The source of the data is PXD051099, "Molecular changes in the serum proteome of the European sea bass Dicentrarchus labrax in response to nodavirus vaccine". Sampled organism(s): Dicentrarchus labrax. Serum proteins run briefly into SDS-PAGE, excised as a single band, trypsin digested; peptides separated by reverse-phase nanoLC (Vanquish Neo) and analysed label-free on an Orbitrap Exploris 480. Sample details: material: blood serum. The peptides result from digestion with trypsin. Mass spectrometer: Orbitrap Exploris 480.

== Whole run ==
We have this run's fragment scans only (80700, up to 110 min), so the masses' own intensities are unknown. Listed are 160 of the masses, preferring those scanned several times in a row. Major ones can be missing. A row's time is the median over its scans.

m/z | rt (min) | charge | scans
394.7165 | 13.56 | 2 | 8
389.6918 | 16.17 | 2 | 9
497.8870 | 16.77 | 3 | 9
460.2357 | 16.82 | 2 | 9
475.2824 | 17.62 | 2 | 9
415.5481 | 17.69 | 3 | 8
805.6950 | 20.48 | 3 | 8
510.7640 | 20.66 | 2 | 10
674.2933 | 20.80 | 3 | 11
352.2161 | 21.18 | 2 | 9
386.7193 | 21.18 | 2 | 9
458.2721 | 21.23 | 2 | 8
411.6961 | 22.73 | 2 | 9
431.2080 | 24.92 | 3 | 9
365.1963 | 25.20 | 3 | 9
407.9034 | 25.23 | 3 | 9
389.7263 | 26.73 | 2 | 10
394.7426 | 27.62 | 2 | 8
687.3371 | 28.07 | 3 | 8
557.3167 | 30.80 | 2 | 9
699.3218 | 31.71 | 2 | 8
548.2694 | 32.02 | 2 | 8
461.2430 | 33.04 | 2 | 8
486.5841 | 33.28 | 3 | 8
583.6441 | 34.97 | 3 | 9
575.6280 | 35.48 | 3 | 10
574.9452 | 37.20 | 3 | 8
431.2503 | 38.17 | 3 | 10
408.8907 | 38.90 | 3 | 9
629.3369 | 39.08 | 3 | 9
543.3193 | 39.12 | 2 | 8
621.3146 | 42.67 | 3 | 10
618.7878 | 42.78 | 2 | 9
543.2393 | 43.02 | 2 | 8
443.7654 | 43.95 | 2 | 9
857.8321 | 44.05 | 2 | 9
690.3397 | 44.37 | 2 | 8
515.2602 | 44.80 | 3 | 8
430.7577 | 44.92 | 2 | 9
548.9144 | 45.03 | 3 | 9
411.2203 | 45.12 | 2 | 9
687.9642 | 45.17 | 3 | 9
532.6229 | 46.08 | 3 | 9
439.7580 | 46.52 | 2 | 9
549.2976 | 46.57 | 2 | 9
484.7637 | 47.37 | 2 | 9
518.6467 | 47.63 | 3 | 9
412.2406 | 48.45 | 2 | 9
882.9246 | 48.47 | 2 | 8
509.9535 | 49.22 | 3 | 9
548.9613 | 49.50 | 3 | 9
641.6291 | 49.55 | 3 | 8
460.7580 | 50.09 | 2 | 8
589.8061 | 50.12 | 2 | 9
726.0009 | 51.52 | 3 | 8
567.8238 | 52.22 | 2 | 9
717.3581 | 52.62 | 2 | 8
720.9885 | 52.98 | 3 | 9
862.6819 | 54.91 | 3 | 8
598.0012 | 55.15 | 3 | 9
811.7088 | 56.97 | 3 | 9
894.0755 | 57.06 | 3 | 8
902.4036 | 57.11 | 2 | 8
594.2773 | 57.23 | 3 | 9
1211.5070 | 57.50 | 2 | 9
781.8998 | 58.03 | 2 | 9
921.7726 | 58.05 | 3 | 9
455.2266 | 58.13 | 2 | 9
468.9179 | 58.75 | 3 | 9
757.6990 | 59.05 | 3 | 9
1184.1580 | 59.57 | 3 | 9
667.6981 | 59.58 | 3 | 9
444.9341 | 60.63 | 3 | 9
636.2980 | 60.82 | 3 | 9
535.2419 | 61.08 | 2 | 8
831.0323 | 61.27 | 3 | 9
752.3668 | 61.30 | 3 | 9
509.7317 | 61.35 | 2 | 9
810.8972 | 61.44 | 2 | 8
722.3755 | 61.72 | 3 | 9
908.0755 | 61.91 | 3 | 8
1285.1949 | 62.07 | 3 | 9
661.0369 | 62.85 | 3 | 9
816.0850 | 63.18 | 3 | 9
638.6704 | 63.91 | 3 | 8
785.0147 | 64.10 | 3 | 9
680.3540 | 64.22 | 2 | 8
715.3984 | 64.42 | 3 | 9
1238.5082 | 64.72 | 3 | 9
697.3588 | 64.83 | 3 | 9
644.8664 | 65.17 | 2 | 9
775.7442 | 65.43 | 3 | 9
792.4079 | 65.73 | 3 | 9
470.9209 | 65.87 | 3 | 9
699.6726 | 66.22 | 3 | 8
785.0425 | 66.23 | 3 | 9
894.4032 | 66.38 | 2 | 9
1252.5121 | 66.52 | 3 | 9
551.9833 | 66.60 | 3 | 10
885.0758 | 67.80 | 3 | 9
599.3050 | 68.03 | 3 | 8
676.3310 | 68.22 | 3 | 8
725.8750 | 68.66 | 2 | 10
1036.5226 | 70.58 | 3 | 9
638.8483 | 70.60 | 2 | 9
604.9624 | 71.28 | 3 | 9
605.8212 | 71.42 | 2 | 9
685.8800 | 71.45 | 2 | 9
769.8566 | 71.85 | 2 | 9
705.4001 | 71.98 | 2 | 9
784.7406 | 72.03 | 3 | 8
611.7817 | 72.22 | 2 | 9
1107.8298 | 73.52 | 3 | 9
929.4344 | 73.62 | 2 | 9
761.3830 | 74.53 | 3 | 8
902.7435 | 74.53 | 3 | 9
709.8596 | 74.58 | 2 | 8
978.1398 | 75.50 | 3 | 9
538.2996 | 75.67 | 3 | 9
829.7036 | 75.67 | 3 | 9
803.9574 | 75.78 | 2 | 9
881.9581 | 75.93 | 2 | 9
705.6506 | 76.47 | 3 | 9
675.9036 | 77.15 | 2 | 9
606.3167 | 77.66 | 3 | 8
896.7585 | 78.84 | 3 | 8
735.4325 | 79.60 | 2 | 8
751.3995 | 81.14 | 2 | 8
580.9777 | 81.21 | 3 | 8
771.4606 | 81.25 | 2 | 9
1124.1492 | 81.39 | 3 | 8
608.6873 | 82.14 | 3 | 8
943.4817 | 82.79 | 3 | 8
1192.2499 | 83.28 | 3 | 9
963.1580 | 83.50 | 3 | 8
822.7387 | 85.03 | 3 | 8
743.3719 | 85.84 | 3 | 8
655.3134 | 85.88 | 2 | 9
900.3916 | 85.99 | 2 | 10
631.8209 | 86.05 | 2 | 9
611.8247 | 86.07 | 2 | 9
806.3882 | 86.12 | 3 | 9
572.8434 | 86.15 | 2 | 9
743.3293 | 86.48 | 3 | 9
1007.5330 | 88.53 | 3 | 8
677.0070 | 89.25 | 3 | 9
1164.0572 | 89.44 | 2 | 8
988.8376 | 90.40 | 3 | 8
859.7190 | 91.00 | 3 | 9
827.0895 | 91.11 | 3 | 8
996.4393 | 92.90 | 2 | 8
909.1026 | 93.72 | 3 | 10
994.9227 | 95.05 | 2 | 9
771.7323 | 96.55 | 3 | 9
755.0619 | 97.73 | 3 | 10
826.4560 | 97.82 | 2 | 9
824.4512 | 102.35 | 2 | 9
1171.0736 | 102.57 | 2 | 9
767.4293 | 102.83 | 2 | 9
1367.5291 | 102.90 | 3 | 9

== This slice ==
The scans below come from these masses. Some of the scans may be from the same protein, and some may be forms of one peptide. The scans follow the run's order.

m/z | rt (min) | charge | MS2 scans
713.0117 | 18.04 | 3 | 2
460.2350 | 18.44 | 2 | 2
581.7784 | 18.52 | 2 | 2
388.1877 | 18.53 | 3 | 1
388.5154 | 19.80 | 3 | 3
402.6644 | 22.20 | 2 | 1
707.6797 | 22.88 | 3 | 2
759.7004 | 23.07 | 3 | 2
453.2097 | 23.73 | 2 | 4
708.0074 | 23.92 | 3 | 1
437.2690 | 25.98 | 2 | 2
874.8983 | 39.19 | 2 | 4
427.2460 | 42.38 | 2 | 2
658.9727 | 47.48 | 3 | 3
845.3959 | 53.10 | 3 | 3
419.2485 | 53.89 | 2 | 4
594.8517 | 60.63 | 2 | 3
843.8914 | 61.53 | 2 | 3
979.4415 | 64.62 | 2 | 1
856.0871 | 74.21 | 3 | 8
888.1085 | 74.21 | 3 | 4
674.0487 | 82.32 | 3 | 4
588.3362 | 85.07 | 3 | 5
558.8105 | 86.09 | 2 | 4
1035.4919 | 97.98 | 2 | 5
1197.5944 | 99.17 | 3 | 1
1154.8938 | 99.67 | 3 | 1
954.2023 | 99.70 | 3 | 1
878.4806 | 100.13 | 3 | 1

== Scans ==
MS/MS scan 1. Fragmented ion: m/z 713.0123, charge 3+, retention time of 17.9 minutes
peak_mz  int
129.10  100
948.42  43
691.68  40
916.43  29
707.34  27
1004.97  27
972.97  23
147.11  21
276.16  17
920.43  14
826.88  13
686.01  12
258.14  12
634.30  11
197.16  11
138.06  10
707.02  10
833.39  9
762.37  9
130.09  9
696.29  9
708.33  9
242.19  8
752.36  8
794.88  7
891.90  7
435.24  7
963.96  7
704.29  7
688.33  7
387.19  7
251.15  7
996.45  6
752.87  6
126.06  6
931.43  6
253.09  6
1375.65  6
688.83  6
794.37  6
Fragment annotation: {"y1": 147.11, "y2": 276.16, "y5": 634.30, "y6": 762.37, "y7": 833.39, "y8": 920.43, "y14^2": 826.88, "y16^2": 948.42, "y17^2": 1004.97, "b2": 242.19, "b7^2": 435.24, "b12": 1375.65, "b12^2": 688.33, "b13^2": 752.36, "b16^2": 931.43, "y1-H2O": 129.10, "y1-NH3": 130.09, "y2-H2O": 258.14, "y3-H2O": 387.19, "y14-CH4SO^2": 794.88, "y16-CH4SO^2": 916.43, "y17-CH4SO^2": 972.97, "y17-NH3^2": 996.45, "b14-NH3^2": 794.37, "p-CH4SO^3": 691.68, "p-H2O^3": 707.02, "p-NH3^3": 707.34}
Proposed peptides:
#1 KLNELRDNSM(ox)SAQTQEEK	confident, 99%
From: EGF-like domain-containing protein (LOC127374539, A0A8C4H5Z3)

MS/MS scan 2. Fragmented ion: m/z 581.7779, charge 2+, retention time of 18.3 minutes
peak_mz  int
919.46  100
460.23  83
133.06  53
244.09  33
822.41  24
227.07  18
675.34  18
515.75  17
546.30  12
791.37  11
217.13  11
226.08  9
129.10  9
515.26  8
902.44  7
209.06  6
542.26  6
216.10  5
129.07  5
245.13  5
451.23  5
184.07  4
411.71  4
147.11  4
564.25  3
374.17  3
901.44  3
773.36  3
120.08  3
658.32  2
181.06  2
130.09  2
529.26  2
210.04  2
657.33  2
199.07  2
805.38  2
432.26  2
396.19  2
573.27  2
Fragment annotation: {"y1": 147.11, "y3": 432.26, "y4": 546.30, "y5": 675.34, "y6": 822.41, "y6^2": 411.71, "y7": 919.46, "y7^2": 460.23, "b2": 244.09, "y1-H2O": 129.10, "y1-NH3": 130.09, "y5-H2O": 657.33, "y5-NH3": 658.32, "y6-NH3": 805.38, "y7-NH3": 902.44, "y7-H2O^2": 451.23, "y8-H2O^2": 515.26, "y8-NH3^2": 515.75, "b2-H2O": 226.08, "b2-NH3": 227.07, "a2": 216.10, "p-NH3^2": 573.27, "int PF-CO": 217.13, "int PF": 245.13, "int PFE": 374.17, "int PFENRE": 773.36, "F immonium": 120.08}
Proposed peptides:
#1 DQPFENREK	confident, 99%
From: EGF-like domain-containing protein (LOC127374539, A0A8C4H5Z3)

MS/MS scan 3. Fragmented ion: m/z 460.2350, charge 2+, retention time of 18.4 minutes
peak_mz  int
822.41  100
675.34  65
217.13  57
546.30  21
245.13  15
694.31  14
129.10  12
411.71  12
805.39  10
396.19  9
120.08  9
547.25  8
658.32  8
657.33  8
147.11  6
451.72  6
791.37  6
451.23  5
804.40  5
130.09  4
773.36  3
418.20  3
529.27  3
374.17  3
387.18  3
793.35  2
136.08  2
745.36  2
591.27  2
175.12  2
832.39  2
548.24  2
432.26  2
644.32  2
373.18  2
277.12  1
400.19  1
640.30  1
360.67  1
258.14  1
Compared with scan 2, the neutral mass is about 243.09 Da lighter. The peaks in common include that scan's y1, y3, y4, y5, y6 and y6^2.
Fragment annotation: {"y1": 147.11, "y3": 432.26, "y4": 546.30, "y5": 675.34, "y6": 822.41, "y6^2": 411.71, "b2": 245.13, "b3": 374.17, "b5": 644.32, "b6": 773.36, "b6^2": 387.18, "y1-H2O": 129.10, "y1-NH3": 130.09, "y2-H2O": 258.14, "y4-NH3": 529.27, "y5-H2O": 657.33, "y5-NH3": 658.32, "y6-H2O": 804.40, "y6-NH3": 805.39, "a2": 217.13, "a6": 745.36, "p-H2O^2": 451.23, "p-NH3^2": 451.72, "int FE": 277.12, "int ENR": 400.19, "F immonium": 120.08}
Proposed peptides:
#1 PFENREK	confident, 99%
From: EGF-like domain-containing protein (LOC127374539, A0A8C4H5Z3)

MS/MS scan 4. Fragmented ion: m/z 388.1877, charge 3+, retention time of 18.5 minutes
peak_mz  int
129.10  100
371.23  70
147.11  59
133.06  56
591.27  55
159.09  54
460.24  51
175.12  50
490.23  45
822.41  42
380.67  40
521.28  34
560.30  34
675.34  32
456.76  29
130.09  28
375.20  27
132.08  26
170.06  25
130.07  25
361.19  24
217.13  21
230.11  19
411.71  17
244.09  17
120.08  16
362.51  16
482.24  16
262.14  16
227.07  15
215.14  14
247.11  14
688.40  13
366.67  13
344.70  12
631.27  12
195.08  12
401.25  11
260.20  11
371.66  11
The same neutral mass as scan 2, in a different charge state and at about the same time. Recurring here: scan 2's b2, y1, y5, y6, y6^2 and y7^2.
Fragment annotation: {"y1": 147.11, "y5": 675.34, "y6": 822.41, "y6^2": 411.71, "y7^2": 460.24, "b2": 244.09, "y1-H2O": 129.10, "y1-NH3": 130.09, "b2-NH3": 227.07, "F immonium": 120.08}
Proposed peptides:
#1 DQPFENREK	confident, 98%
From: EGF-like domain-containing protein (LOC127374539, A0A8C4H5Z3)

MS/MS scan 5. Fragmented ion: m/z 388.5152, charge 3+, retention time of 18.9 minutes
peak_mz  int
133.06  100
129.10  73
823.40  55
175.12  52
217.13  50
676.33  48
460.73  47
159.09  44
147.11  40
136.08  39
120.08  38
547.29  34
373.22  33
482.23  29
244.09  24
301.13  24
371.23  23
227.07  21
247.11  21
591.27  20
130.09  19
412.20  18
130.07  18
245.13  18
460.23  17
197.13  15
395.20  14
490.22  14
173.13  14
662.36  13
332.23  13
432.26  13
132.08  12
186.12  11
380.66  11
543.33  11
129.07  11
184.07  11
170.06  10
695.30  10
Compared with scan 4, the neutral mass is about 0.98 Da heavier. Recurring here: that scan's b2 and y1. Shifted by that mass, divided by the ion's charge: that scan's y5 to 676.33, y6 to 823.40, y6^2 to 412.20, y7^2 to 460.73.
Fragment annotation: {"y1": 147.11, "y3": 432.26, "y4": 547.29, "y5": 676.33, "y6": 823.40, "y6^2": 412.20, "y7^2": 460.73, "b2": 244.09, "y1-H2O": 129.10, "y1-NH3": 130.09, "b2-NH3": 227.07, "F immonium": 120.08}
Proposed peptides:
#1 DQPFEN(deam)REK	confident, 99%
From: EGF-like domain-containing protein (LOC127374539, A0A8C4H5Z3)

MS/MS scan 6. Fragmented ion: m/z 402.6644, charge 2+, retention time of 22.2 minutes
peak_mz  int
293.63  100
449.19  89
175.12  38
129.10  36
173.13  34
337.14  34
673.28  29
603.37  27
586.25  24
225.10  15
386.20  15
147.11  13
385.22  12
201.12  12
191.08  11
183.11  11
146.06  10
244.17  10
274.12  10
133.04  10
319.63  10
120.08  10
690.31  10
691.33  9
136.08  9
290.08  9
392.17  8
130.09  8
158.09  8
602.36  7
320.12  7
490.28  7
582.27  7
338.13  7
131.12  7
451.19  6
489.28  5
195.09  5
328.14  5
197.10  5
Fragment annotation: {"y1": 175.12, "y3": 392.17, "y4": 449.19, "y4^2": 225.10, "y5": 586.25, "y5^2": 293.63, "y6": 673.28, "y6^2": 337.14, "y1-NH3": 158.09, "b3-H2O": 338.13, "a2": 191.08, "int HG": 195.09, "C(cam) immonium": 133.04}
Proposed peptides:
#1 MSHGGC(cam)R	confident, 99%
From: Complement component c3b, tandem duplicate 1 (LOC127354096, A0A8C4GSL5)

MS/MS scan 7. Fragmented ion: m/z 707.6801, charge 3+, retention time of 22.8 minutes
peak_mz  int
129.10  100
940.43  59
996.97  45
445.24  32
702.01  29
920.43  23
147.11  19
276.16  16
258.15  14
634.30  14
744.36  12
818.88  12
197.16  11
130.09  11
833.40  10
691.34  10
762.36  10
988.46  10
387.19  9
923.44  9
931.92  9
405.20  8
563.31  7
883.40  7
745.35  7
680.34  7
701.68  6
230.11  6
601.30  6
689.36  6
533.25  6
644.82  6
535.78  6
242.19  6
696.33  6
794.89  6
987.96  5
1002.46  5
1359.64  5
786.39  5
Compared with scan 1, the neutral mass is about 16.00 Da lighter. The peaks in common include scan 1's b2, y1, y2, y5, y6, y7 and y8. Shifted by that mass, divided by the ion's charge: scan 1's b12^2 to 680.34, b13^2 to 744.36, b16^2 to 923.44, y14^2 to 818.88, y16^2 to 940.43.
Fragment annotation: {"y1": 147.11, "y2": 276.16, "y3": 405.20, "y4": 533.25, "y5": 634.30, "y6": 762.36, "y7": 833.40, "y8": 920.43, "y14^2": 818.88, "y15^2": 883.40, "y16^2": 940.43, "y17^2": 996.97, "b2": 242.19, "b9^2": 535.78, "b10^2": 601.30, "b11^2": 644.82, "b12^2": 680.34, "b13^2": 744.36, "b14^2": 794.89, "b16^2": 923.44, "b17^2": 987.96, "y1-H2O": 129.10, "y1-NH3": 130.09, "y2-H2O": 258.15, "y3-H2O": 387.19, "y16-NH3^2": 931.92, "y17-NH3^2": 988.46, "b14-NH3^2": 786.39, "p-H2O^3": 701.68, "p-NH3^3": 702.01, "int QT": 230.11}
Proposed peptides:
#1 KLNELRDNSMSAQTQEEK	confident, 99%
From: EGF-like domain-containing protein (LOC127374539, A0A8C4H5Z3)

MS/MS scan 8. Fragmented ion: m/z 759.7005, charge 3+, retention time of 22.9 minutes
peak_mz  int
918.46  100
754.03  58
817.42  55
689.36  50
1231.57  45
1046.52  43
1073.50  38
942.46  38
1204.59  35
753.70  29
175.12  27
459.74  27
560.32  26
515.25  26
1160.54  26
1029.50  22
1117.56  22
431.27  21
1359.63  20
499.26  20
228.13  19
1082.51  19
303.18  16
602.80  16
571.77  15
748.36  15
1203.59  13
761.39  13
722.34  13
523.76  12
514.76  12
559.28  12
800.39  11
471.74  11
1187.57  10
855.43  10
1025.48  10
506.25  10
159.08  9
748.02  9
Fragment annotation: {"y1": 175.12, "y2": 303.18, "y3": 431.27, "y4": 560.32, "y5": 689.36, "y6": 817.42, "y7": 918.46, "y7^2": 459.74, "y8": 1046.52, "y8^2": 523.76, "y9": 1117.56, "y9^2": 559.28, "y10": 1204.59, "y10^2": 602.80, "y17^2": 1025.48, "y18^2": 1082.51, "b2": 228.13, "b7": 855.43, "b8": 942.46, "b8^2": 471.74, "b9": 1073.50, "b10": 1160.54, "b11": 1231.57, "b12": 1359.63, "y6-NH3": 800.39, "y8-NH3": 1029.50, "y8-H2O^2": 514.76, "y8-NH3^2": 515.25, "y10-NH3": 1187.57, "b10-H2O^2": 571.77, "b13-NH3^2": 722.34, "a11": 1203.59, "p-H2O^3": 753.70, "p-NH3^3": 754.03, "int SA": 159.08}
Proposed peptides:
#1 LNELRDNSMSAQTQEEKQR	confident, 99%
From: EGF-like domain-containing protein (LOC127374539, A0A8C4H5Z3)

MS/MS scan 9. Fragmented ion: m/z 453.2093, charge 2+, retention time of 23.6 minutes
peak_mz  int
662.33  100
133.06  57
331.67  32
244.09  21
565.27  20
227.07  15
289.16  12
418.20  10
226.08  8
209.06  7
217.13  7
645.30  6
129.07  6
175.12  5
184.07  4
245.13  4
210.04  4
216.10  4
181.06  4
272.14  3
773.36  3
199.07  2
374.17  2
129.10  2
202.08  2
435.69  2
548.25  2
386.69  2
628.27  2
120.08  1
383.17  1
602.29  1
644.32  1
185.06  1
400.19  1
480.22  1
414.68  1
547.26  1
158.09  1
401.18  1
Against scan 2, the neutral mass is about 257.14 Da lighter. Shared peaks include scan 2's b2. Moved by the same mass: scan 2's y3 to 175.12 (y1 here), y4 to 289.16 (y2 here), y5 to 418.20 (y3 here), y6 to 565.27 (y4 here), y7 to 662.33 (y5 here).
Fragment annotation: {"y1": 175.12, "y2": 289.16, "y3": 418.20, "y4": 565.27, "y5": 662.33, "y5^2": 331.67, "b2": 244.09, "y1-NH3": 158.09, "y2-NH3": 272.14, "y3-H2O": 400.19, "y3-NH3": 401.18, "y4-H2O": 547.26, "y4-NH3": 548.25, "y5-H2O": 644.32, "y5-NH3": 645.30, "y6-NH3": 773.36, "y6-H2O^2": 386.69, "b2-H2O": 226.08, "b2-NH3": 227.07, "a2": 216.10, "int PF-CO": 217.13, "int PF": 245.13, "int PFE": 374.17, "F immonium": 120.08}
Proposed peptides:
#1 DQPFENR	fairly confident, 90%
From: EGF-like domain-containing protein (LOC127374539, A0A8C4H5Z3)

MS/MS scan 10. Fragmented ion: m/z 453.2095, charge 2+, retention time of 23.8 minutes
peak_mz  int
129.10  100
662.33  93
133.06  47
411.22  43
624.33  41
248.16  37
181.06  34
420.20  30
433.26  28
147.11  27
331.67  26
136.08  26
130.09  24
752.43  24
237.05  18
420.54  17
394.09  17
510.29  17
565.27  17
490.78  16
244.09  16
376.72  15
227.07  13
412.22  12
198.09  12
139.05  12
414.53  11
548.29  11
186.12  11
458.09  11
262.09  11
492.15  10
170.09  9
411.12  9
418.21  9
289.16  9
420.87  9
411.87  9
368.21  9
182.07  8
Same precursor as scan 9 and at about the same time. Recurring here: that scan's b2, y2, y3, y4, y5 and y5^2.
Fragment annotation: {"y2": 289.16, "y3": 418.21, "y4": 565.27, "y5": 662.33, "y5^2": 331.67, "b2": 244.09, "b2-NH3": 227.07}
Proposed peptides:
#1 DQPFENR	leaning, 75%
From: EGF-like domain-containing protein (LOC127374539, A0A8C4H5Z3), if the peptide is right
Looks chimeric with: NM(ox)DDIKNVYTK [z=3] - y1 147.11, y2 248.16, b2 262.09, y3 411.22, y4 510.29, y5 624.33, y6 752.43

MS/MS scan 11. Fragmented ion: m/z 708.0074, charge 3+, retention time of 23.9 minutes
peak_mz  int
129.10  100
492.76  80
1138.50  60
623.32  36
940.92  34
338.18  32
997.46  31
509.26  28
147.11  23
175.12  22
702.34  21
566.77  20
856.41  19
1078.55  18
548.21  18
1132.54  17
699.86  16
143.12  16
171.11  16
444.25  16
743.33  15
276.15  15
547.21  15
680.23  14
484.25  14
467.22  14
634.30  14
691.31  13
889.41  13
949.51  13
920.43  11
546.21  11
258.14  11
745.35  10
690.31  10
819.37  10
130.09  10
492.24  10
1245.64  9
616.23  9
Against scan 7, this peptide measures about 0.98 Da heavier. The peaks in common include scan 7's y1, y2, y5 and y8. Moved by the same mass, divided by the ion's charge: scan 7's y14^2 to 819.37, y16^2 to 940.92, y17^2 to 997.46.
Fragment annotation: {"y1": 147.11, "y2": 276.15, "y5": 634.30, "y8": 920.43, "y10": 1138.50, "y14^2": 819.37, "y16^2": 940.92, "y17^2": 997.46, "b8^2": 492.76, "y1-H2O": 129.10, "y1-NH3": 130.09, "y2-H2O": 258.14, "b8-NH3^2": 484.25, "p-NH3^3": 702.34}
Proposed peptides:
#1 KLNELRDN(deam)SMSAQTQEEK	fairly confident, 85%
From: EGF-like domain-containing protein (LOC127374539, A0A8C4H5Z3)

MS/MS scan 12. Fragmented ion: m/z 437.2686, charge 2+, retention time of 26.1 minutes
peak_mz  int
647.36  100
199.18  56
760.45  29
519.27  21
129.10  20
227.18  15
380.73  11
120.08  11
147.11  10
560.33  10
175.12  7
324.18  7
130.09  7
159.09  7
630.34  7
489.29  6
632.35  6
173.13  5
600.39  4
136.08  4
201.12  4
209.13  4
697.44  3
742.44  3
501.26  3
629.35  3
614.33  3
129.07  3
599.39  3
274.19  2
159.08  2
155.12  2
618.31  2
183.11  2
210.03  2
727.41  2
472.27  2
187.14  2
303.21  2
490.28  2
Fragment annotation: {"y1": 147.11, "y2": 303.21, "y3": 489.29, "y4": 560.33, "y5": 647.36, "y5^2": 324.18, "y6": 760.45, "y6^2": 380.73, "b2": 227.18, "y1-H2O": 129.10, "y1-NH3": 130.09, "y3-NH3": 472.27, "y5-H2O": 629.35, "y5-NH3": 630.34, "y6-H2O": 742.44, "a2": 199.18, "int SA": 159.08, "int LS-CO": 173.13, "int LS-H2O": 183.11, "int LS": 201.12, "int SAWR": 501.26, "W immonium": 159.09}
Proposed peptides:
#1 ILSAWRK	confident, 99%
From: EGF-like domain-containing protein (LOC127374539, A0A8C4H5Z3)

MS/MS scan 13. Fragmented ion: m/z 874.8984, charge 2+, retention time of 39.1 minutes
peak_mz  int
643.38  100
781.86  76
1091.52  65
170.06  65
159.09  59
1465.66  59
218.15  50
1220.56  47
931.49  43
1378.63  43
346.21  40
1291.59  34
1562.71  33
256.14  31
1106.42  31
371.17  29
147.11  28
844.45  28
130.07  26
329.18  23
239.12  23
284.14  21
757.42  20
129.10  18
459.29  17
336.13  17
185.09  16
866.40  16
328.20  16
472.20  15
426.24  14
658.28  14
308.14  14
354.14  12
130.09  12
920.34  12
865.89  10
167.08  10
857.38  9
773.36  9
Fragment annotation: {"y1": 147.11, "y2": 218.15, "y3": 346.21, "y4": 459.29, "y6": 643.38, "y7": 757.42, "y8": 844.45, "y9": 931.49, "y10": 1091.52, "y11": 1220.56, "y12": 1291.59, "y13": 1378.63, "y14": 1465.66, "y15": 1562.71, "y15^2": 781.86, "b2": 284.14, "b3": 371.17, "b6": 658.28, "b10": 1106.42, "y1-H2O": 129.10, "y1-NH3": 130.09, "y3-H2O": 328.20, "y3-NH3": 329.18, "a2": 256.14, "p-H2O^2": 865.89, "int PS-H2O": 167.08, "int PS": 185.09, "int PSLQ": 426.24, "int PSSAE": 472.20, "W immonium": 159.09, "p-H2O^2 isotope": 866.40}
Proposed peptides:
#1 WPSSAEC(cam)SSNPSLQAK	confident, 99%
From: Complement component c3b, tandem duplicate 1 (LOC127354096, A0A8C4GSL5)

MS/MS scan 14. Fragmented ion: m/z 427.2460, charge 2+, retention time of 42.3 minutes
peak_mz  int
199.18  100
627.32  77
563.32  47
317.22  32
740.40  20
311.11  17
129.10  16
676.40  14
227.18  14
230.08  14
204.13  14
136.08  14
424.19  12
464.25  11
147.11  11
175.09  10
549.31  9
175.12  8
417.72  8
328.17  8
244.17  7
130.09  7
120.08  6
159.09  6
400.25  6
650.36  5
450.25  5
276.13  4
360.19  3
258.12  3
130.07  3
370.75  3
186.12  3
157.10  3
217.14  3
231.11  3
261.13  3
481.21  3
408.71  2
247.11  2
Fragment annotation: {"y1": 147.11, "y2": 204.13, "y3": 317.22, "y4": 464.25, "y5": 627.32, "y6": 740.40, "b2": 227.18, "b5": 650.36, "y1-H2O": 129.10, "y1-NH3": 130.09, "y2-H2O": 186.12, "y4-CH4SO": 400.25, "y5-CH4SO": 563.32, "y6-CH4SO": 676.40, "a2": 199.18, "int M(ox)L": 261.13, "int YM(ox)": 311.11, "int IYM(ox)": 424.19, "int YM(ox)LG": 481.21, "Y immonium": 136.08}
Proposed peptides:
#1 LIYM(ox)LGK	confident, 99%
From: Complement component c3b, tandem duplicate 1 (LOC127354096, A0A8C4GSL5)

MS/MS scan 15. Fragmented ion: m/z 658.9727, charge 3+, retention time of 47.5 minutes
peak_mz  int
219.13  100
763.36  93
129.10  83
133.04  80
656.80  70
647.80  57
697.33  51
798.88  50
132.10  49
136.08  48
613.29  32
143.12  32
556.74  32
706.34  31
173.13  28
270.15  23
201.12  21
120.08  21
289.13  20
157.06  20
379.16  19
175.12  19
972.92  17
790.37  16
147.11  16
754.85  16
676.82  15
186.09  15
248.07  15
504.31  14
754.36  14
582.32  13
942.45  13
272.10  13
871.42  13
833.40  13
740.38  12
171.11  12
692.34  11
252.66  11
Fragment annotation: {"y1": 132.10, "y2": 219.13, "y3": 379.16, "b2": 289.13, "b10^2": 556.74, "b11^2": 613.29, "b12^2": 656.80, "b13^2": 706.34, "b14^2": 763.36, "b15^2": 798.88, "y2-H2O": 201.12, "b2-NH3": 272.10, "b12-H2O^2": 647.80, "b13-H2O^2": 697.33, "b14-H2O^2": 754.36, "b14-NH3^2": 754.85, "b15-NH3^2": 790.37, "a1": 133.04, "int GL-CO": 143.12, "int GL": 171.11, "int NA": 186.09, "int C(cam)S": 248.07}
Proposed peptides:
#1 C(cam)KGLSDNAHELSVNAC(cam)SL	confident, 99%
From: Complement component c3b, tandem duplicate 1 (LOC127354096, A0A8C4GSL5)

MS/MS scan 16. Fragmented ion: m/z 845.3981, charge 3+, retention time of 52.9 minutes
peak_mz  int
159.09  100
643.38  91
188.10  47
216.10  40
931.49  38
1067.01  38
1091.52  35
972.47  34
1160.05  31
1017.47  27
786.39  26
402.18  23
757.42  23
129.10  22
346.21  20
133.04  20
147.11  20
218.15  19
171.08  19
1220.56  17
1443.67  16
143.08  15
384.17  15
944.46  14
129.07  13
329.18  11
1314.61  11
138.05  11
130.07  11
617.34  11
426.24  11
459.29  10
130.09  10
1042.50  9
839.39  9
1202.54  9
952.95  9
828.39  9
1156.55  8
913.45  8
Against scan 13, this peptide measures about 785.39 Da heavier. The peaks in common include scan 13's y2, y3, y4, y6, y7, y9, y10 and y11. Moved by the same mass: that scan's b3 to 1156.55 (b9 here), b6 to 1443.67 (b12 here).
Fragment annotation: {"y1": 147.11, "y2": 218.15, "y3": 346.21, "y4": 459.29, "y6": 643.38, "y7": 757.42, "y9": 931.49, "y10": 1091.52, "y11": 1220.56, "y17^2": 952.95, "y18^2": 1017.47, "y19^2": 1067.01, "y20^2": 1160.05, "b2": 216.10, "b3": 402.18, "b6": 786.39, "b7": 972.47, "b9": 1156.55, "b11": 1314.61, "b12": 1443.67, "y1-H2O": 129.10, "y1-NH3": 130.09, "y3-NH3": 329.18, "y11-H2O": 1202.54, "b3-H2O": 384.17, "a2": 188.10, "p-H2O^3": 839.39, "int PSLQ": 426.24, "C(cam) immonium": 133.04, "W immonium": 159.09}
Proposed peptides:
#1 NTWVERWPSSAEC(cam)SSNPSLQAK	confident, 99%
From: Complement component c3b, tandem duplicate 1 (LOC127354096, A0A8C4GSL5)

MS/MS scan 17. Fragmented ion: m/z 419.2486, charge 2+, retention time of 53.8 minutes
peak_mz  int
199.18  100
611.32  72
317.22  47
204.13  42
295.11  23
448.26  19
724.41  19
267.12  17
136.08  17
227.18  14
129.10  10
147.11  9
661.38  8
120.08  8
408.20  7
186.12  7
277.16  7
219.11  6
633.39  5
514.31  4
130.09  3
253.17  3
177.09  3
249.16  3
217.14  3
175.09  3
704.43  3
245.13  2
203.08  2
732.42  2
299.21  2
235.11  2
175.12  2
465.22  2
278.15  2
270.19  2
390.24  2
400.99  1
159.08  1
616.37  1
Compared with scan 14, this peptide measures about 15.99 Da lighter. Recurring here: scan 14's b2, y1, y2 and y3. Shifted by that mass: scan 14's y4 to 448.26, y5 to 611.32, y6 to 724.41.
Fragment annotation: {"y1": 147.11, "y2": 204.13, "y3": 317.22, "y4": 448.26, "y5": 611.32, "y6": 724.41, "b2": 227.18, "b3": 390.24, "y1-H2O": 129.10, "y1-NH3": 130.09, "y2-H2O": 186.12, "y3-H2O": 299.21, "a2": 199.18, "int ML-CO": 217.14, "int ML": 245.13, "int IY-CO": 249.16, "int YM-CO": 267.12, "int IY": 277.16, "int YM": 295.11, "int IYM": 408.20, "Y immonium": 136.08}
Proposed peptides:
#1 LIYMLGK	confident, 99%
From: Complement component c3b, tandem duplicate 1 (LOC127354096, A0A8C4GSL5)

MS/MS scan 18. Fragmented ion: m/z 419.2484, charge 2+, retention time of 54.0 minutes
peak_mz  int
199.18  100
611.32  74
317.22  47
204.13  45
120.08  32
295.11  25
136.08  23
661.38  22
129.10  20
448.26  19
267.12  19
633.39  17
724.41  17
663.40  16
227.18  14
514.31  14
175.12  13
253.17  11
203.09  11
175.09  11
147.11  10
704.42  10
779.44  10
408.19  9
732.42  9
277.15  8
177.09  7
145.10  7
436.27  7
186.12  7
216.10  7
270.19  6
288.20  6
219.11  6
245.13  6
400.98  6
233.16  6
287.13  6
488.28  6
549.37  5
The same precursor as scan 17 and at about the same time. Shared peaks include scan 17's b2, y1, y2, y3, y4, y5 and y6.
Fragment annotation: {"y1": 147.11, "y2": 204.13, "y3": 317.22, "y4": 448.26, "y5": 611.32, "y6": 724.41, "b2": 227.18, "y1-H2O": 129.10, "y2-H2O": 186.12, "a2": 199.18, "int ML": 245.13, "int YM-CO": 267.12, "int IY": 277.15, "int YM": 295.11, "int IYM": 408.19, "Y immonium": 136.08}
Proposed peptides:
#1 LIYMLGK	confident, 99%
From: Complement component c3b, tandem duplicate 1 (LOC127354096, A0A8C4GSL5)

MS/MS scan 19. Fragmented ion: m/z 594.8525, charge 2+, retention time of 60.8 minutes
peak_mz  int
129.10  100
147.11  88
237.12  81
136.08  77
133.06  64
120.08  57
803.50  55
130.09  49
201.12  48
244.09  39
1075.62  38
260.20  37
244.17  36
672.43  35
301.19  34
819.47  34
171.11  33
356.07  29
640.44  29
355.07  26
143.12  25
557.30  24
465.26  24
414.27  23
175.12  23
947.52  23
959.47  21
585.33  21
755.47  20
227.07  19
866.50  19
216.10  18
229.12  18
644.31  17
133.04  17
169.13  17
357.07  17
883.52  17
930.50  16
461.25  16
Fragment annotation: {"y1": 147.11, "y2": 244.17, "y3": 301.19, "y4": 414.27, "y6": 640.44, "y7": 803.50, "y10": 1075.62, "b2": 171.11, "y1-H2O": 129.10, "y1-NH3": 130.09, "a2": 143.12, "Y immonium": 136.08}
Proposed peptides:
#1 LGSQYLIIGPK	confident, 99%
From: Complement component c3b, tandem duplicate 1 (LOC127354096, A0A8C4GSL5)

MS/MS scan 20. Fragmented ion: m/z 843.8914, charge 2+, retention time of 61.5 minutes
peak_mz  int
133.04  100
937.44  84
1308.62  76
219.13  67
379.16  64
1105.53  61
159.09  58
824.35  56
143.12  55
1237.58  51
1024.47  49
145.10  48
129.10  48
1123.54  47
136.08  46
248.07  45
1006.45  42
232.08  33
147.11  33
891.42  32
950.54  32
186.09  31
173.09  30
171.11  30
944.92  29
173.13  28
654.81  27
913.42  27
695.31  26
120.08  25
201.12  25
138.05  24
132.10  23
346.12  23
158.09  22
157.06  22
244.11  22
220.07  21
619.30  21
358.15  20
Against scan 15, the neutral mass is about 288.13 Da lighter. The peaks in common include scan 15's y1, y2 and y3. Moved by the same mass, divided by the ion's charge: that scan's b14^2 to 619.30 (b12^2 here), b15^2 to 654.81 (b13^2 here).
Fragment annotation: {"y1": 132.10, "y2": 219.13, "y3": 379.16, "b2": 171.11, "b7": 695.31, "b8": 824.35, "b9": 937.44, "b10": 1024.47, "b11": 1123.54, "b12": 1237.58, "b12^2": 619.30, "b13": 1308.62, "b13^2": 654.81, "y2-H2O": 201.12, "b10-H2O": 1006.45, "b11-H2O": 1105.53, "a2": 143.12, "int NA-CO": 158.09, "int NA": 186.09, "int C(cam)S-CO": 220.07, "int AC(cam)": 232.08, "int C(cam)S": 248.07, "int NAC(cam)": 346.12, "C(cam) immonium": 133.04}
Proposed peptides:
#1 GLSDNAHELSVNAC(cam)SL	confident, 99%
From: Complement component c3b, tandem duplicate 1 (LOC127354096, A0A8C4GSL5)

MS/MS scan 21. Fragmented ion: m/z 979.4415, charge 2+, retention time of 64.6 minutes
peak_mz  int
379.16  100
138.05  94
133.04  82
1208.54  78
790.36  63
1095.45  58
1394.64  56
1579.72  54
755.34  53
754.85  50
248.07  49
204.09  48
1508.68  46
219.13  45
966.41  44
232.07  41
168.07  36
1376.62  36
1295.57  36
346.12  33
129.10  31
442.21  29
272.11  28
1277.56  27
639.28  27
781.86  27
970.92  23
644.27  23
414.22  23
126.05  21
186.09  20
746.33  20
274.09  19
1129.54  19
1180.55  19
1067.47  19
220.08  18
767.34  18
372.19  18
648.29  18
Compared with scan 15, this peptide measures about 17.03 Da lighter. Shared peaks include scan 15's y2 and y3. Moved by the same mass, divided by the ion's charge: scan 15's b2 to 272.11, b12^2 to 648.29, b14^2 to 754.85, b15^2 to 790.36.
Fragment annotation: {"y2": 219.13, "y3": 379.16, "y10": 1129.54, "b2": 272.11, "b4": 442.21, "b6": 644.27, "b9": 966.41, "b10": 1095.45, "b11": 1208.54, "b12": 1295.57, "b12^2": 648.29, "b13": 1394.64, "b14": 1508.68, "b14^2": 754.85, "b15": 1579.72, "b15^2": 790.36, "b12-H2O": 1277.56, "b12-H2O^2": 639.28, "b13-H2O": 1376.62, "b14-NH3^2": 746.33, "b15-NH3^2": 781.86, "a4": 414.22, "a11": 1180.55, "p-NH3^2": 970.92, "int NA": 186.09, "int C(cam)S-CO": 220.08, "int AC(cam)": 232.07, "int C(cam)S": 248.07, "int NAC(cam)": 346.12, "int SVNA": 372.19, "C(cam) immonium": 133.04, "b14^2 isotope": 755.34}
Proposed peptides:
#1 C(pyrocam)KGLSDNAHELSVNAC(cam)SL	leaning, 70%
From: Complement component c3b, tandem duplicate 1 (LOC127354096, A0A8C4GSL5), if the peptide is right

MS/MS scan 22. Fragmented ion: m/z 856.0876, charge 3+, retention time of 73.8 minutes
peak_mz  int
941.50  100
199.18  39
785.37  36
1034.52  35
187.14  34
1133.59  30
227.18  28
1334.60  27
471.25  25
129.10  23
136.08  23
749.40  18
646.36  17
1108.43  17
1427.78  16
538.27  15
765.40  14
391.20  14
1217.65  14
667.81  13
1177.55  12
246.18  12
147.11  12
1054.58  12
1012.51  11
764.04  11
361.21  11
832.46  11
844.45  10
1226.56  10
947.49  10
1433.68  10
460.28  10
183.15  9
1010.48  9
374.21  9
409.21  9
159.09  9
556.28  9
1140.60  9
Fragment annotation: none made
Proposed peptides: unknown

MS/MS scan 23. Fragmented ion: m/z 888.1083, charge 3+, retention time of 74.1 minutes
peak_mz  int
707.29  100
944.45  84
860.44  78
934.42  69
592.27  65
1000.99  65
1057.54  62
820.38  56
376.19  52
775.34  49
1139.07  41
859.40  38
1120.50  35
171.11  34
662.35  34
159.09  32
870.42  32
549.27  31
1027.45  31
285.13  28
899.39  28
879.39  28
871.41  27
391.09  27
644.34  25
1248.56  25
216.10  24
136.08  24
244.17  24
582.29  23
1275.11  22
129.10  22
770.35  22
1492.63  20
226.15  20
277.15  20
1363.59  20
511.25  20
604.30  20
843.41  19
Fragment annotation: {"y3": 376.19, "y5": 592.27, "y6": 707.29, "y7": 820.38, "y8": 934.42, "y9": 1120.50, "y10": 1248.56, "y11": 1363.59, "y12": 1492.63, "y14^2": 859.40, "y16^2": 944.45, "y17^2": 1000.99, "y18^2": 1057.54, "y19^2": 1139.07, "y22^2": 1275.11, "b2": 171.11, "b5": 549.27, "b6": 662.35, "y15-NH3^2": 879.39, "b6-H2O": 644.34, "int SQ": 216.10, "int PK": 226.15, "int YL": 277.15, "Y immonium": 136.08, "W immonium": 159.09}
Proposed peptides:
#1 LGSQYLIIGPKEDQWNIDTDSNR	confident, 99%
From: Complement component c3b, tandem duplicate 1 (LOC127354096, A0A8C4GSL5)

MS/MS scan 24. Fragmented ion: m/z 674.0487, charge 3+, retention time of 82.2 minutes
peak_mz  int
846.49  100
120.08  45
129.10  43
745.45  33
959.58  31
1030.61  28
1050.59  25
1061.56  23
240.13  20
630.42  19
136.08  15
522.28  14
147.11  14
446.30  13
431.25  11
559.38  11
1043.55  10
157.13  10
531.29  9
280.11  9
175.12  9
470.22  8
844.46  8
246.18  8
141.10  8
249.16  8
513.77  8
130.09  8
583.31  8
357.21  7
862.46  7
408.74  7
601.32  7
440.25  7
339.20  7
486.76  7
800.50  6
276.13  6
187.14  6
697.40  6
Fragment annotation: {"y1": 147.11, "y2": 246.18, "y4": 446.30, "y5": 559.38, "y6": 630.42, "y7": 745.45, "y8": 846.49, "y9": 959.58, "y10": 1030.61, "b3": 357.21, "b7": 862.46, "b9": 1061.56, "b9^2": 531.29, "y1-H2O": 129.10, "y1-NH3": 130.09, "b2-H2O": 240.13, "b3-H2O": 339.20, "b7-H2O": 844.46, "b8-H2O^2": 486.76, "b9-H2O": 1043.55, "b9-H2O^2": 522.28, "int FQ": 276.13, "F immonium": 120.08}
Proposed peptides:
#1 EKVKETFQAITDALSLVK	confident, 99%
From: EGF-like domain-containing protein (LOC127374539, A0A8C4H5Z3)

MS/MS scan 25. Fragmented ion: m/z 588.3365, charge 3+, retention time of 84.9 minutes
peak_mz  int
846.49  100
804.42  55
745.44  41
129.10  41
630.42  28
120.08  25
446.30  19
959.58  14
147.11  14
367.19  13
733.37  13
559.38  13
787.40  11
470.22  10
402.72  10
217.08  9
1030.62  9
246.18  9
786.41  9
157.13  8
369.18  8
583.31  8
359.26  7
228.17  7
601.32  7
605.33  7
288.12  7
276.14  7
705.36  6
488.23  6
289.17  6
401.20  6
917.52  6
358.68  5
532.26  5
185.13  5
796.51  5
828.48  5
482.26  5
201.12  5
Compared with scan 24, this peptide measures about 257.14 Da lighter. Recurring here: scan 24's y2, y4, y5, y6, y7, y8, y9 and y10. Moved by the same mass, divided by the ion's charge: that scan's b7 to 605.33 (b5 here), b9 to 804.42 (b7 here), b9^2 to 402.72 (b7^2 here).
Fragment annotation: {"y1": 147.11, "y2": 246.18, "y3": 359.26, "y4": 446.30, "y5": 559.38, "y6": 630.42, "y7": 745.44, "y8": 846.49, "y9": 959.58, "y10": 1030.62, "b2": 228.17, "b5": 605.33, "b6^2": 367.19, "b7": 804.42, "b7^2": 402.72, "y1-H2O": 129.10, "y8-H2O": 828.48, "b6-NH3^2": 358.68, "b7-H2O": 786.41, "b7-NH3": 787.40, "int AI-CO": 157.13, "int AI": 185.13, "int LS": 201.12, "int TD": 217.08, "int FQ": 276.14, "int TDA": 288.12, "int AITD": 401.20, "F immonium": 120.08}
Proposed peptides:
#1 VKETFQAITDALSLVK	confident, 99%
From: EGF-like domain-containing protein (LOC127374539, A0A8C4H5Z3)

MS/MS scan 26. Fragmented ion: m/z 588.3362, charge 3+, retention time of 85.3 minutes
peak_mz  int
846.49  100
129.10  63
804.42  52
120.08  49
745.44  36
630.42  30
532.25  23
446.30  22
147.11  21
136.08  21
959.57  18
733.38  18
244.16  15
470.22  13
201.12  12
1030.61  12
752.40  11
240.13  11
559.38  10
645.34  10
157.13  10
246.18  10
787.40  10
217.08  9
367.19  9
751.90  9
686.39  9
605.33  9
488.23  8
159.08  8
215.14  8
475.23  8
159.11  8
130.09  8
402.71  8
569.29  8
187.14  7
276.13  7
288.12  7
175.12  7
Same precursor as scan 25 and at about the same time. Shared peaks include scan 25's y2, y4, y5, y6, y7, y8, y9 and y10.
Fragment annotation: {"y1": 147.11, "y2": 246.18, "y4": 446.30, "y5": 559.38, "y6": 630.42, "y7": 745.44, "y8": 846.49, "y9": 959.57, "y10": 1030.61, "b5": 605.33, "b6": 733.38, "b6^2": 367.19, "b7": 804.42, "b7^2": 402.71, "y1-H2O": 129.10, "y1-NH3": 130.09, "y4-NH3^2": 215.14, "b7-NH3": 787.40, "int LS": 201.12, "int TD": 217.08, "int FQ": 276.13, "int TDA": 288.12, "F immonium": 120.08}
Proposed peptides:
#1 VKETFQAITDALSLVK	confident, 99%
From: EGF-like domain-containing protein (LOC127374539, A0A8C4H5Z3)

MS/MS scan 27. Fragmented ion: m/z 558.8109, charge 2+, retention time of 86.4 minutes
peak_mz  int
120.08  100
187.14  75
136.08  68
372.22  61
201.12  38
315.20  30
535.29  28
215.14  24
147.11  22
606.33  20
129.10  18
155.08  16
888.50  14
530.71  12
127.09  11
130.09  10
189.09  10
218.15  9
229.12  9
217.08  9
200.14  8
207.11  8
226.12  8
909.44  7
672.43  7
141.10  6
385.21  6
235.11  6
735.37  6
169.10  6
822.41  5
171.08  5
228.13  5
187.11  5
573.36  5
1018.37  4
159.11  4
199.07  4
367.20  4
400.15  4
Fragment annotation: {"y1": 147.11, "y5": 573.36, "y6": 672.43, "y8": 888.50, "b2": 229.12, "y1-H2O": 129.10, "y1-NH3": 130.09, "a2": 201.12}
Proposed peptides:
#1 DLSEVVDVLK	fairly confident, 90%
From: EGF-like domain-containing protein (LOC127374539, A0A8C4H5Z3)

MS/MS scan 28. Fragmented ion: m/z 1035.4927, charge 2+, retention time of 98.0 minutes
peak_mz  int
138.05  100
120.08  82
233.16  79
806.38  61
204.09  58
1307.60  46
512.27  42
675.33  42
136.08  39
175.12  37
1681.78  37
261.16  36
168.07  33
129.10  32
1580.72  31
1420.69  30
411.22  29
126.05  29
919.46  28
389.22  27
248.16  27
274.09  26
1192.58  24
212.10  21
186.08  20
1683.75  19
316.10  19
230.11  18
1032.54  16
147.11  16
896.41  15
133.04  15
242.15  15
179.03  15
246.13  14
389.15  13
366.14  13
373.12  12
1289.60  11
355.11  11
Fragment annotation: none made
Proposed peptides: unassigned

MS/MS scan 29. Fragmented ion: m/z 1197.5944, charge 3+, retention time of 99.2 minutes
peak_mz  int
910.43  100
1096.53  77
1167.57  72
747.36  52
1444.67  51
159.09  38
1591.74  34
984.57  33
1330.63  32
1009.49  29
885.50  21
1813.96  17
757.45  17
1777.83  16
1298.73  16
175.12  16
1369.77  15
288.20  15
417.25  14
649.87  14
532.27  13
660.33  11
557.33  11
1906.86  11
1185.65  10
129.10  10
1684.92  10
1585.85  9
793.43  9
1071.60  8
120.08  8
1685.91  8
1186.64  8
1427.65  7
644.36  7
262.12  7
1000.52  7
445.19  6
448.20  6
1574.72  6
Fragment annotation: {"y1": 175.12, "y2": 288.20, "y3": 417.25, "y4": 532.27, "y5": 660.33, "y6": 747.36, "y7": 910.43, "y8": 1009.49, "y9": 1096.53, "y10": 1167.57, "y11": 1330.63, "y12": 1444.67, "y13": 1591.74, "y14": 1777.83, "y15": 1906.86, "b5": 557.33, "b6": 644.36, "b7": 757.45, "b8": 885.50, "b9": 984.57, "b10": 1071.60, "b11": 1185.65, "b12": 1298.73, "b12^2": 649.87, "b13": 1369.77, "b15": 1585.85, "b15^2": 793.43, "b16": 1684.92, "b17": 1813.96, "b18^2": 1000.52, "y12-NH3": 1427.65, "y13-NH3": 1574.72, "int FN": 262.12, "int TDVE": 445.19, "int WFN": 448.20, "F immonium": 120.08, "W immonium": 159.09}
Proposed peptides:
#1 KLDSLSLQVSNLATDVEWFNYASVYSQDELR	confident, 99%
From: EGF-like domain-containing protein (LOC127374539, A0A8C4H5Z3)

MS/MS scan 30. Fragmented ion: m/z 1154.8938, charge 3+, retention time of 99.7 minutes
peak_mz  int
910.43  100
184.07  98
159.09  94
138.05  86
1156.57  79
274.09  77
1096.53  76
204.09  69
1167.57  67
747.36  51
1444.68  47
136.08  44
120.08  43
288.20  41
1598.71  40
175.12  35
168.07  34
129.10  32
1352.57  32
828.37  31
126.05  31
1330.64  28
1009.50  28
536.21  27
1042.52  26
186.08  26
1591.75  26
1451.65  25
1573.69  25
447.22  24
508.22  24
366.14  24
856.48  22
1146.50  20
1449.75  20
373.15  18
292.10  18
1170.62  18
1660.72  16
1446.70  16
Against scan 29, this peptide measures about 128.10 Da lighter. Shared peaks include scan 29's y6, y7, y8, y9, y10, y11, y12 and y13. Shifted by that mass: that scan's b9 to 856.48 (b8 here).
Fragment annotation: {"y1": 175.12, "y2": 288.20, "y6": 747.36, "y7": 910.43, "y8": 1009.50, "y9": 1096.53, "y10": 1167.57, "y11": 1330.64, "y12": 1444.68, "y13": 1591.75, "b8": 856.48, "F immonium": 120.08, "Y immonium": 136.08, "W immonium": 159.09}
Proposed peptides:
#1 LDSLSLQVSNLATDVEWFNYASVYSQDELR	fairly confident, 90%
From: EGF-like domain-containing protein (LOC127374539, A0A8C4H5Z3)

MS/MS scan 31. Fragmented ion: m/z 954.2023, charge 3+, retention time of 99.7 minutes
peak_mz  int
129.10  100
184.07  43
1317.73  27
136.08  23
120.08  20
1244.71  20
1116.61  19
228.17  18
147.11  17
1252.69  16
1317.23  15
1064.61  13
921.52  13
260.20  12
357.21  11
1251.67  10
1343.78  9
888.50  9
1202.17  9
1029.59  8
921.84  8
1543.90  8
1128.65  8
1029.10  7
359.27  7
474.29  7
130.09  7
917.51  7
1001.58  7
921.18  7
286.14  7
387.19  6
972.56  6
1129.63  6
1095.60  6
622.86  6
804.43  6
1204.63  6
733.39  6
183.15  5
Against scan 25, the neutral mass is about 1097.60 Da heavier. The peaks in common include scan 25's b2, b7 and y1. Moved by the same mass: that scan's y2 to 1343.78 (y12 here), y4 to 1543.90 (y14 here).
Fragment annotation: {"y1": 147.11, "y2": 260.20, "y3": 359.27, "y4": 474.29, "y8": 888.50, "y9": 1001.58, "y10": 1116.61, "y11": 1244.71, "y11^2": 622.86, "y12": 1343.78, "y14": 1543.90, "y18^2": 972.56, "y19^2": 1029.10, "y20^2": 1064.61, "y21^2": 1128.65, "y22^2": 1202.17, "y23^2": 1252.69, "y24^2": 1317.23, "y25^3": 921.18, "b2": 228.17, "b3": 357.21, "b6": 733.39, "b7": 804.43, "b8": 917.51, "b11": 1204.63, "b12": 1317.73, "b23^2": 1251.67, "y1-H2O": 129.10, "y1-NH3": 130.09, "b17-H2O^2": 921.52, "int DALS": 387.19, "F immonium": 120.08}
Proposed peptides:
#1 VKETFQAITDALSLVKDLSEVVDVLK	confident, 99%
From: EGF-like domain-containing protein (LOC127374539, A0A8C4H5Z3)

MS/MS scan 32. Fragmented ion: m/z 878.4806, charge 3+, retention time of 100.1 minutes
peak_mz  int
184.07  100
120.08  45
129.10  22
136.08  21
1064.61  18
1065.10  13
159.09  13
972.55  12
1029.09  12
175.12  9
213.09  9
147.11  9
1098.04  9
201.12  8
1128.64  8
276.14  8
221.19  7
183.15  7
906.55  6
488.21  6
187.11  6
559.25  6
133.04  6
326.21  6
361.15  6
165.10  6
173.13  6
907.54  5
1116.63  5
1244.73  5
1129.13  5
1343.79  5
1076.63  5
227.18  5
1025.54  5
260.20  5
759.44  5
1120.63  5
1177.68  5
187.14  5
Against scan 31, the neutral mass is about 227.17 Da lighter. Recurring here: that scan's y1, y2, y10, y12, y18^2, y19^2, y20^2 and y21^2.
Fragment annotation: {"y1": 147.11, "y2": 260.20, "y10": 1116.63, "y12": 1343.79, "y18^2": 972.55, "y19^2": 1029.09, "y20^2": 1064.61, "y21^2": 1128.64, "y1-H2O": 129.10, "b2-H2O": 213.09, "b4-H2O": 488.21, "b5-H2O": 559.25, "F immonium": 120.08}
Proposed peptides:
#1 ETFQAITDALSLVKDLSEVVDVLK	fairly confident, 90%
From: EGF-like domain-containing protein (LOC127374539, A0A8C4H5Z3)

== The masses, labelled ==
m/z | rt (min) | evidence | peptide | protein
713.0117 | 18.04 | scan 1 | KLNELRDNSM(ox)SAQTQEEK | EGF-like domain-containing protein (A0A8C4H5Z3)
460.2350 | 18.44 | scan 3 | PFENREK | EGF-like domain-containing protein (A0A8C4H5Z3)
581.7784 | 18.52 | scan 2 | DQPFENREK | EGF-like domain-containing protein (A0A8C4H5Z3)
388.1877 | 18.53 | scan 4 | DQPFENREK | EGF-like domain-containing protein (A0A8C4H5Z3)
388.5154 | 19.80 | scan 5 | DQPFEN(deam)REK | EGF-like domain-containing protein (A0A8C4H5Z3)
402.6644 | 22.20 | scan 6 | MSHGGC(cam)R | Complement component c3b, tandem duplicate 1 (A0A8C4GSL5)
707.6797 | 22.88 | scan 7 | KLNELRDNSMSAQTQEEK | EGF-like domain-containing protein (A0A8C4H5Z3)
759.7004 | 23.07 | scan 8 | LNELRDNSMSAQTQEEKQR | EGF-like domain-containing protein (A0A8C4H5Z3)
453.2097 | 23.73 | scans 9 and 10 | DQPFENR | EGF-like domain-containing protein (A0A8C4H5Z3)
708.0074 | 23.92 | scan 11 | KLNELRDN(deam)SMSAQTQEEK | EGF-like domain-containing protein (A0A8C4H5Z3)
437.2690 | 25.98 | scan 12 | ILSAWRK | EGF-like domain-containing protein (A0A8C4H5Z3)
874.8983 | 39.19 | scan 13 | WPSSAEC(cam)SSNPSLQAK | Complement component c3b, tandem duplicate 1 (A0A8C4GSL5)
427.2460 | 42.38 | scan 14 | LIYM(ox)LGK | Complement component c3b, tandem duplicate 1 (A0A8C4GSL5)
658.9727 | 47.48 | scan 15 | C(cam)KGLSDNAHELSVNAC(cam)SL | Complement component c3b, tandem duplicate 1 (A0A8C4GSL5)
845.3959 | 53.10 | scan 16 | NTWVERWPSSAEC(cam)SSNPSLQAK | Complement component c3b, tandem duplicate 1 (A0A8C4GSL5)
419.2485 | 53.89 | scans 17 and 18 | LIYMLGK | Complement component c3b, tandem duplicate 1 (A0A8C4GSL5)
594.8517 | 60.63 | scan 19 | LGSQYLIIGPK | Complement component c3b, tandem duplicate 1 (A0A8C4GSL5)
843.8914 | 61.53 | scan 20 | GLSDNAHELSVNAC(cam)SL | Complement component c3b, tandem duplicate 1 (A0A8C4GSL5)
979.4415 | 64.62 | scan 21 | C(pyrocam)KGLSDNAHELSVNAC(cam)SL (uncertain) | Complement component c3b, tandem duplicate 1 (A0A8C4GSL5), if the peptide is right
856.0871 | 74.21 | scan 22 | not assigned | -
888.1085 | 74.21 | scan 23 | LGSQYLIIGPKEDQWNIDTDSNR | Complement component c3b, tandem duplicate 1 (A0A8C4GSL5)
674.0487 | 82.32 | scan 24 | EKVKETFQAITDALSLVK | EGF-like domain-containing protein (A0A8C4H5Z3)
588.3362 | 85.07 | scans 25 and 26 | VKETFQAITDALSLVK | EGF-like domain-containing protein (A0A8C4H5Z3)
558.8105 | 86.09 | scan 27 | DLSEVVDVLK | EGF-like domain-containing protein (A0A8C4H5Z3)
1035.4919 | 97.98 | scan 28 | not assigned | -
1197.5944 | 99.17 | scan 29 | KLDSLSLQVSNLATDVEWFNYASVYSQDELR | EGF-like domain-containing protein (A0A8C4H5Z3)
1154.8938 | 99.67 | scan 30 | LDSLSLQVSNLATDVEWFNYASVYSQDELR | EGF-like domain-containing protein (A0A8C4H5Z3)
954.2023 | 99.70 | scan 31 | VKETFQAITDALSLVKDLSEVVDVLK | EGF-like domain-containing protein (A0A8C4H5Z3)
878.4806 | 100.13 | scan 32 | ETFQAITDALSLVKDLSEVVDVLK | EGF-like domain-containing protein (A0A8C4H5Z3)

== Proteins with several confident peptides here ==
- Scans 1, 2, 3, 4, 5, 7, 8, 9, 11, 12, 24, 25, 26, 27, 29, 30, 31 and 32: 13 peptides of EGF-like domain-containing protein (LOC127374539, A0A8C4H5Z3). These scans cover residues 43-77 and 124-180 of its 540 residues. Scan 10 may belong here too.
- Scans 6, 13, 14, 15, 16, 17, 18, 19, 20 and 23: 8 peptides of Complement component c3b, tandem duplicate 1 (LOC127354096, A0A8C4GSL5). These scans cover residues 1702-1708 and 1715-1784 of its 1784 residues. Scan 21 may belong here too.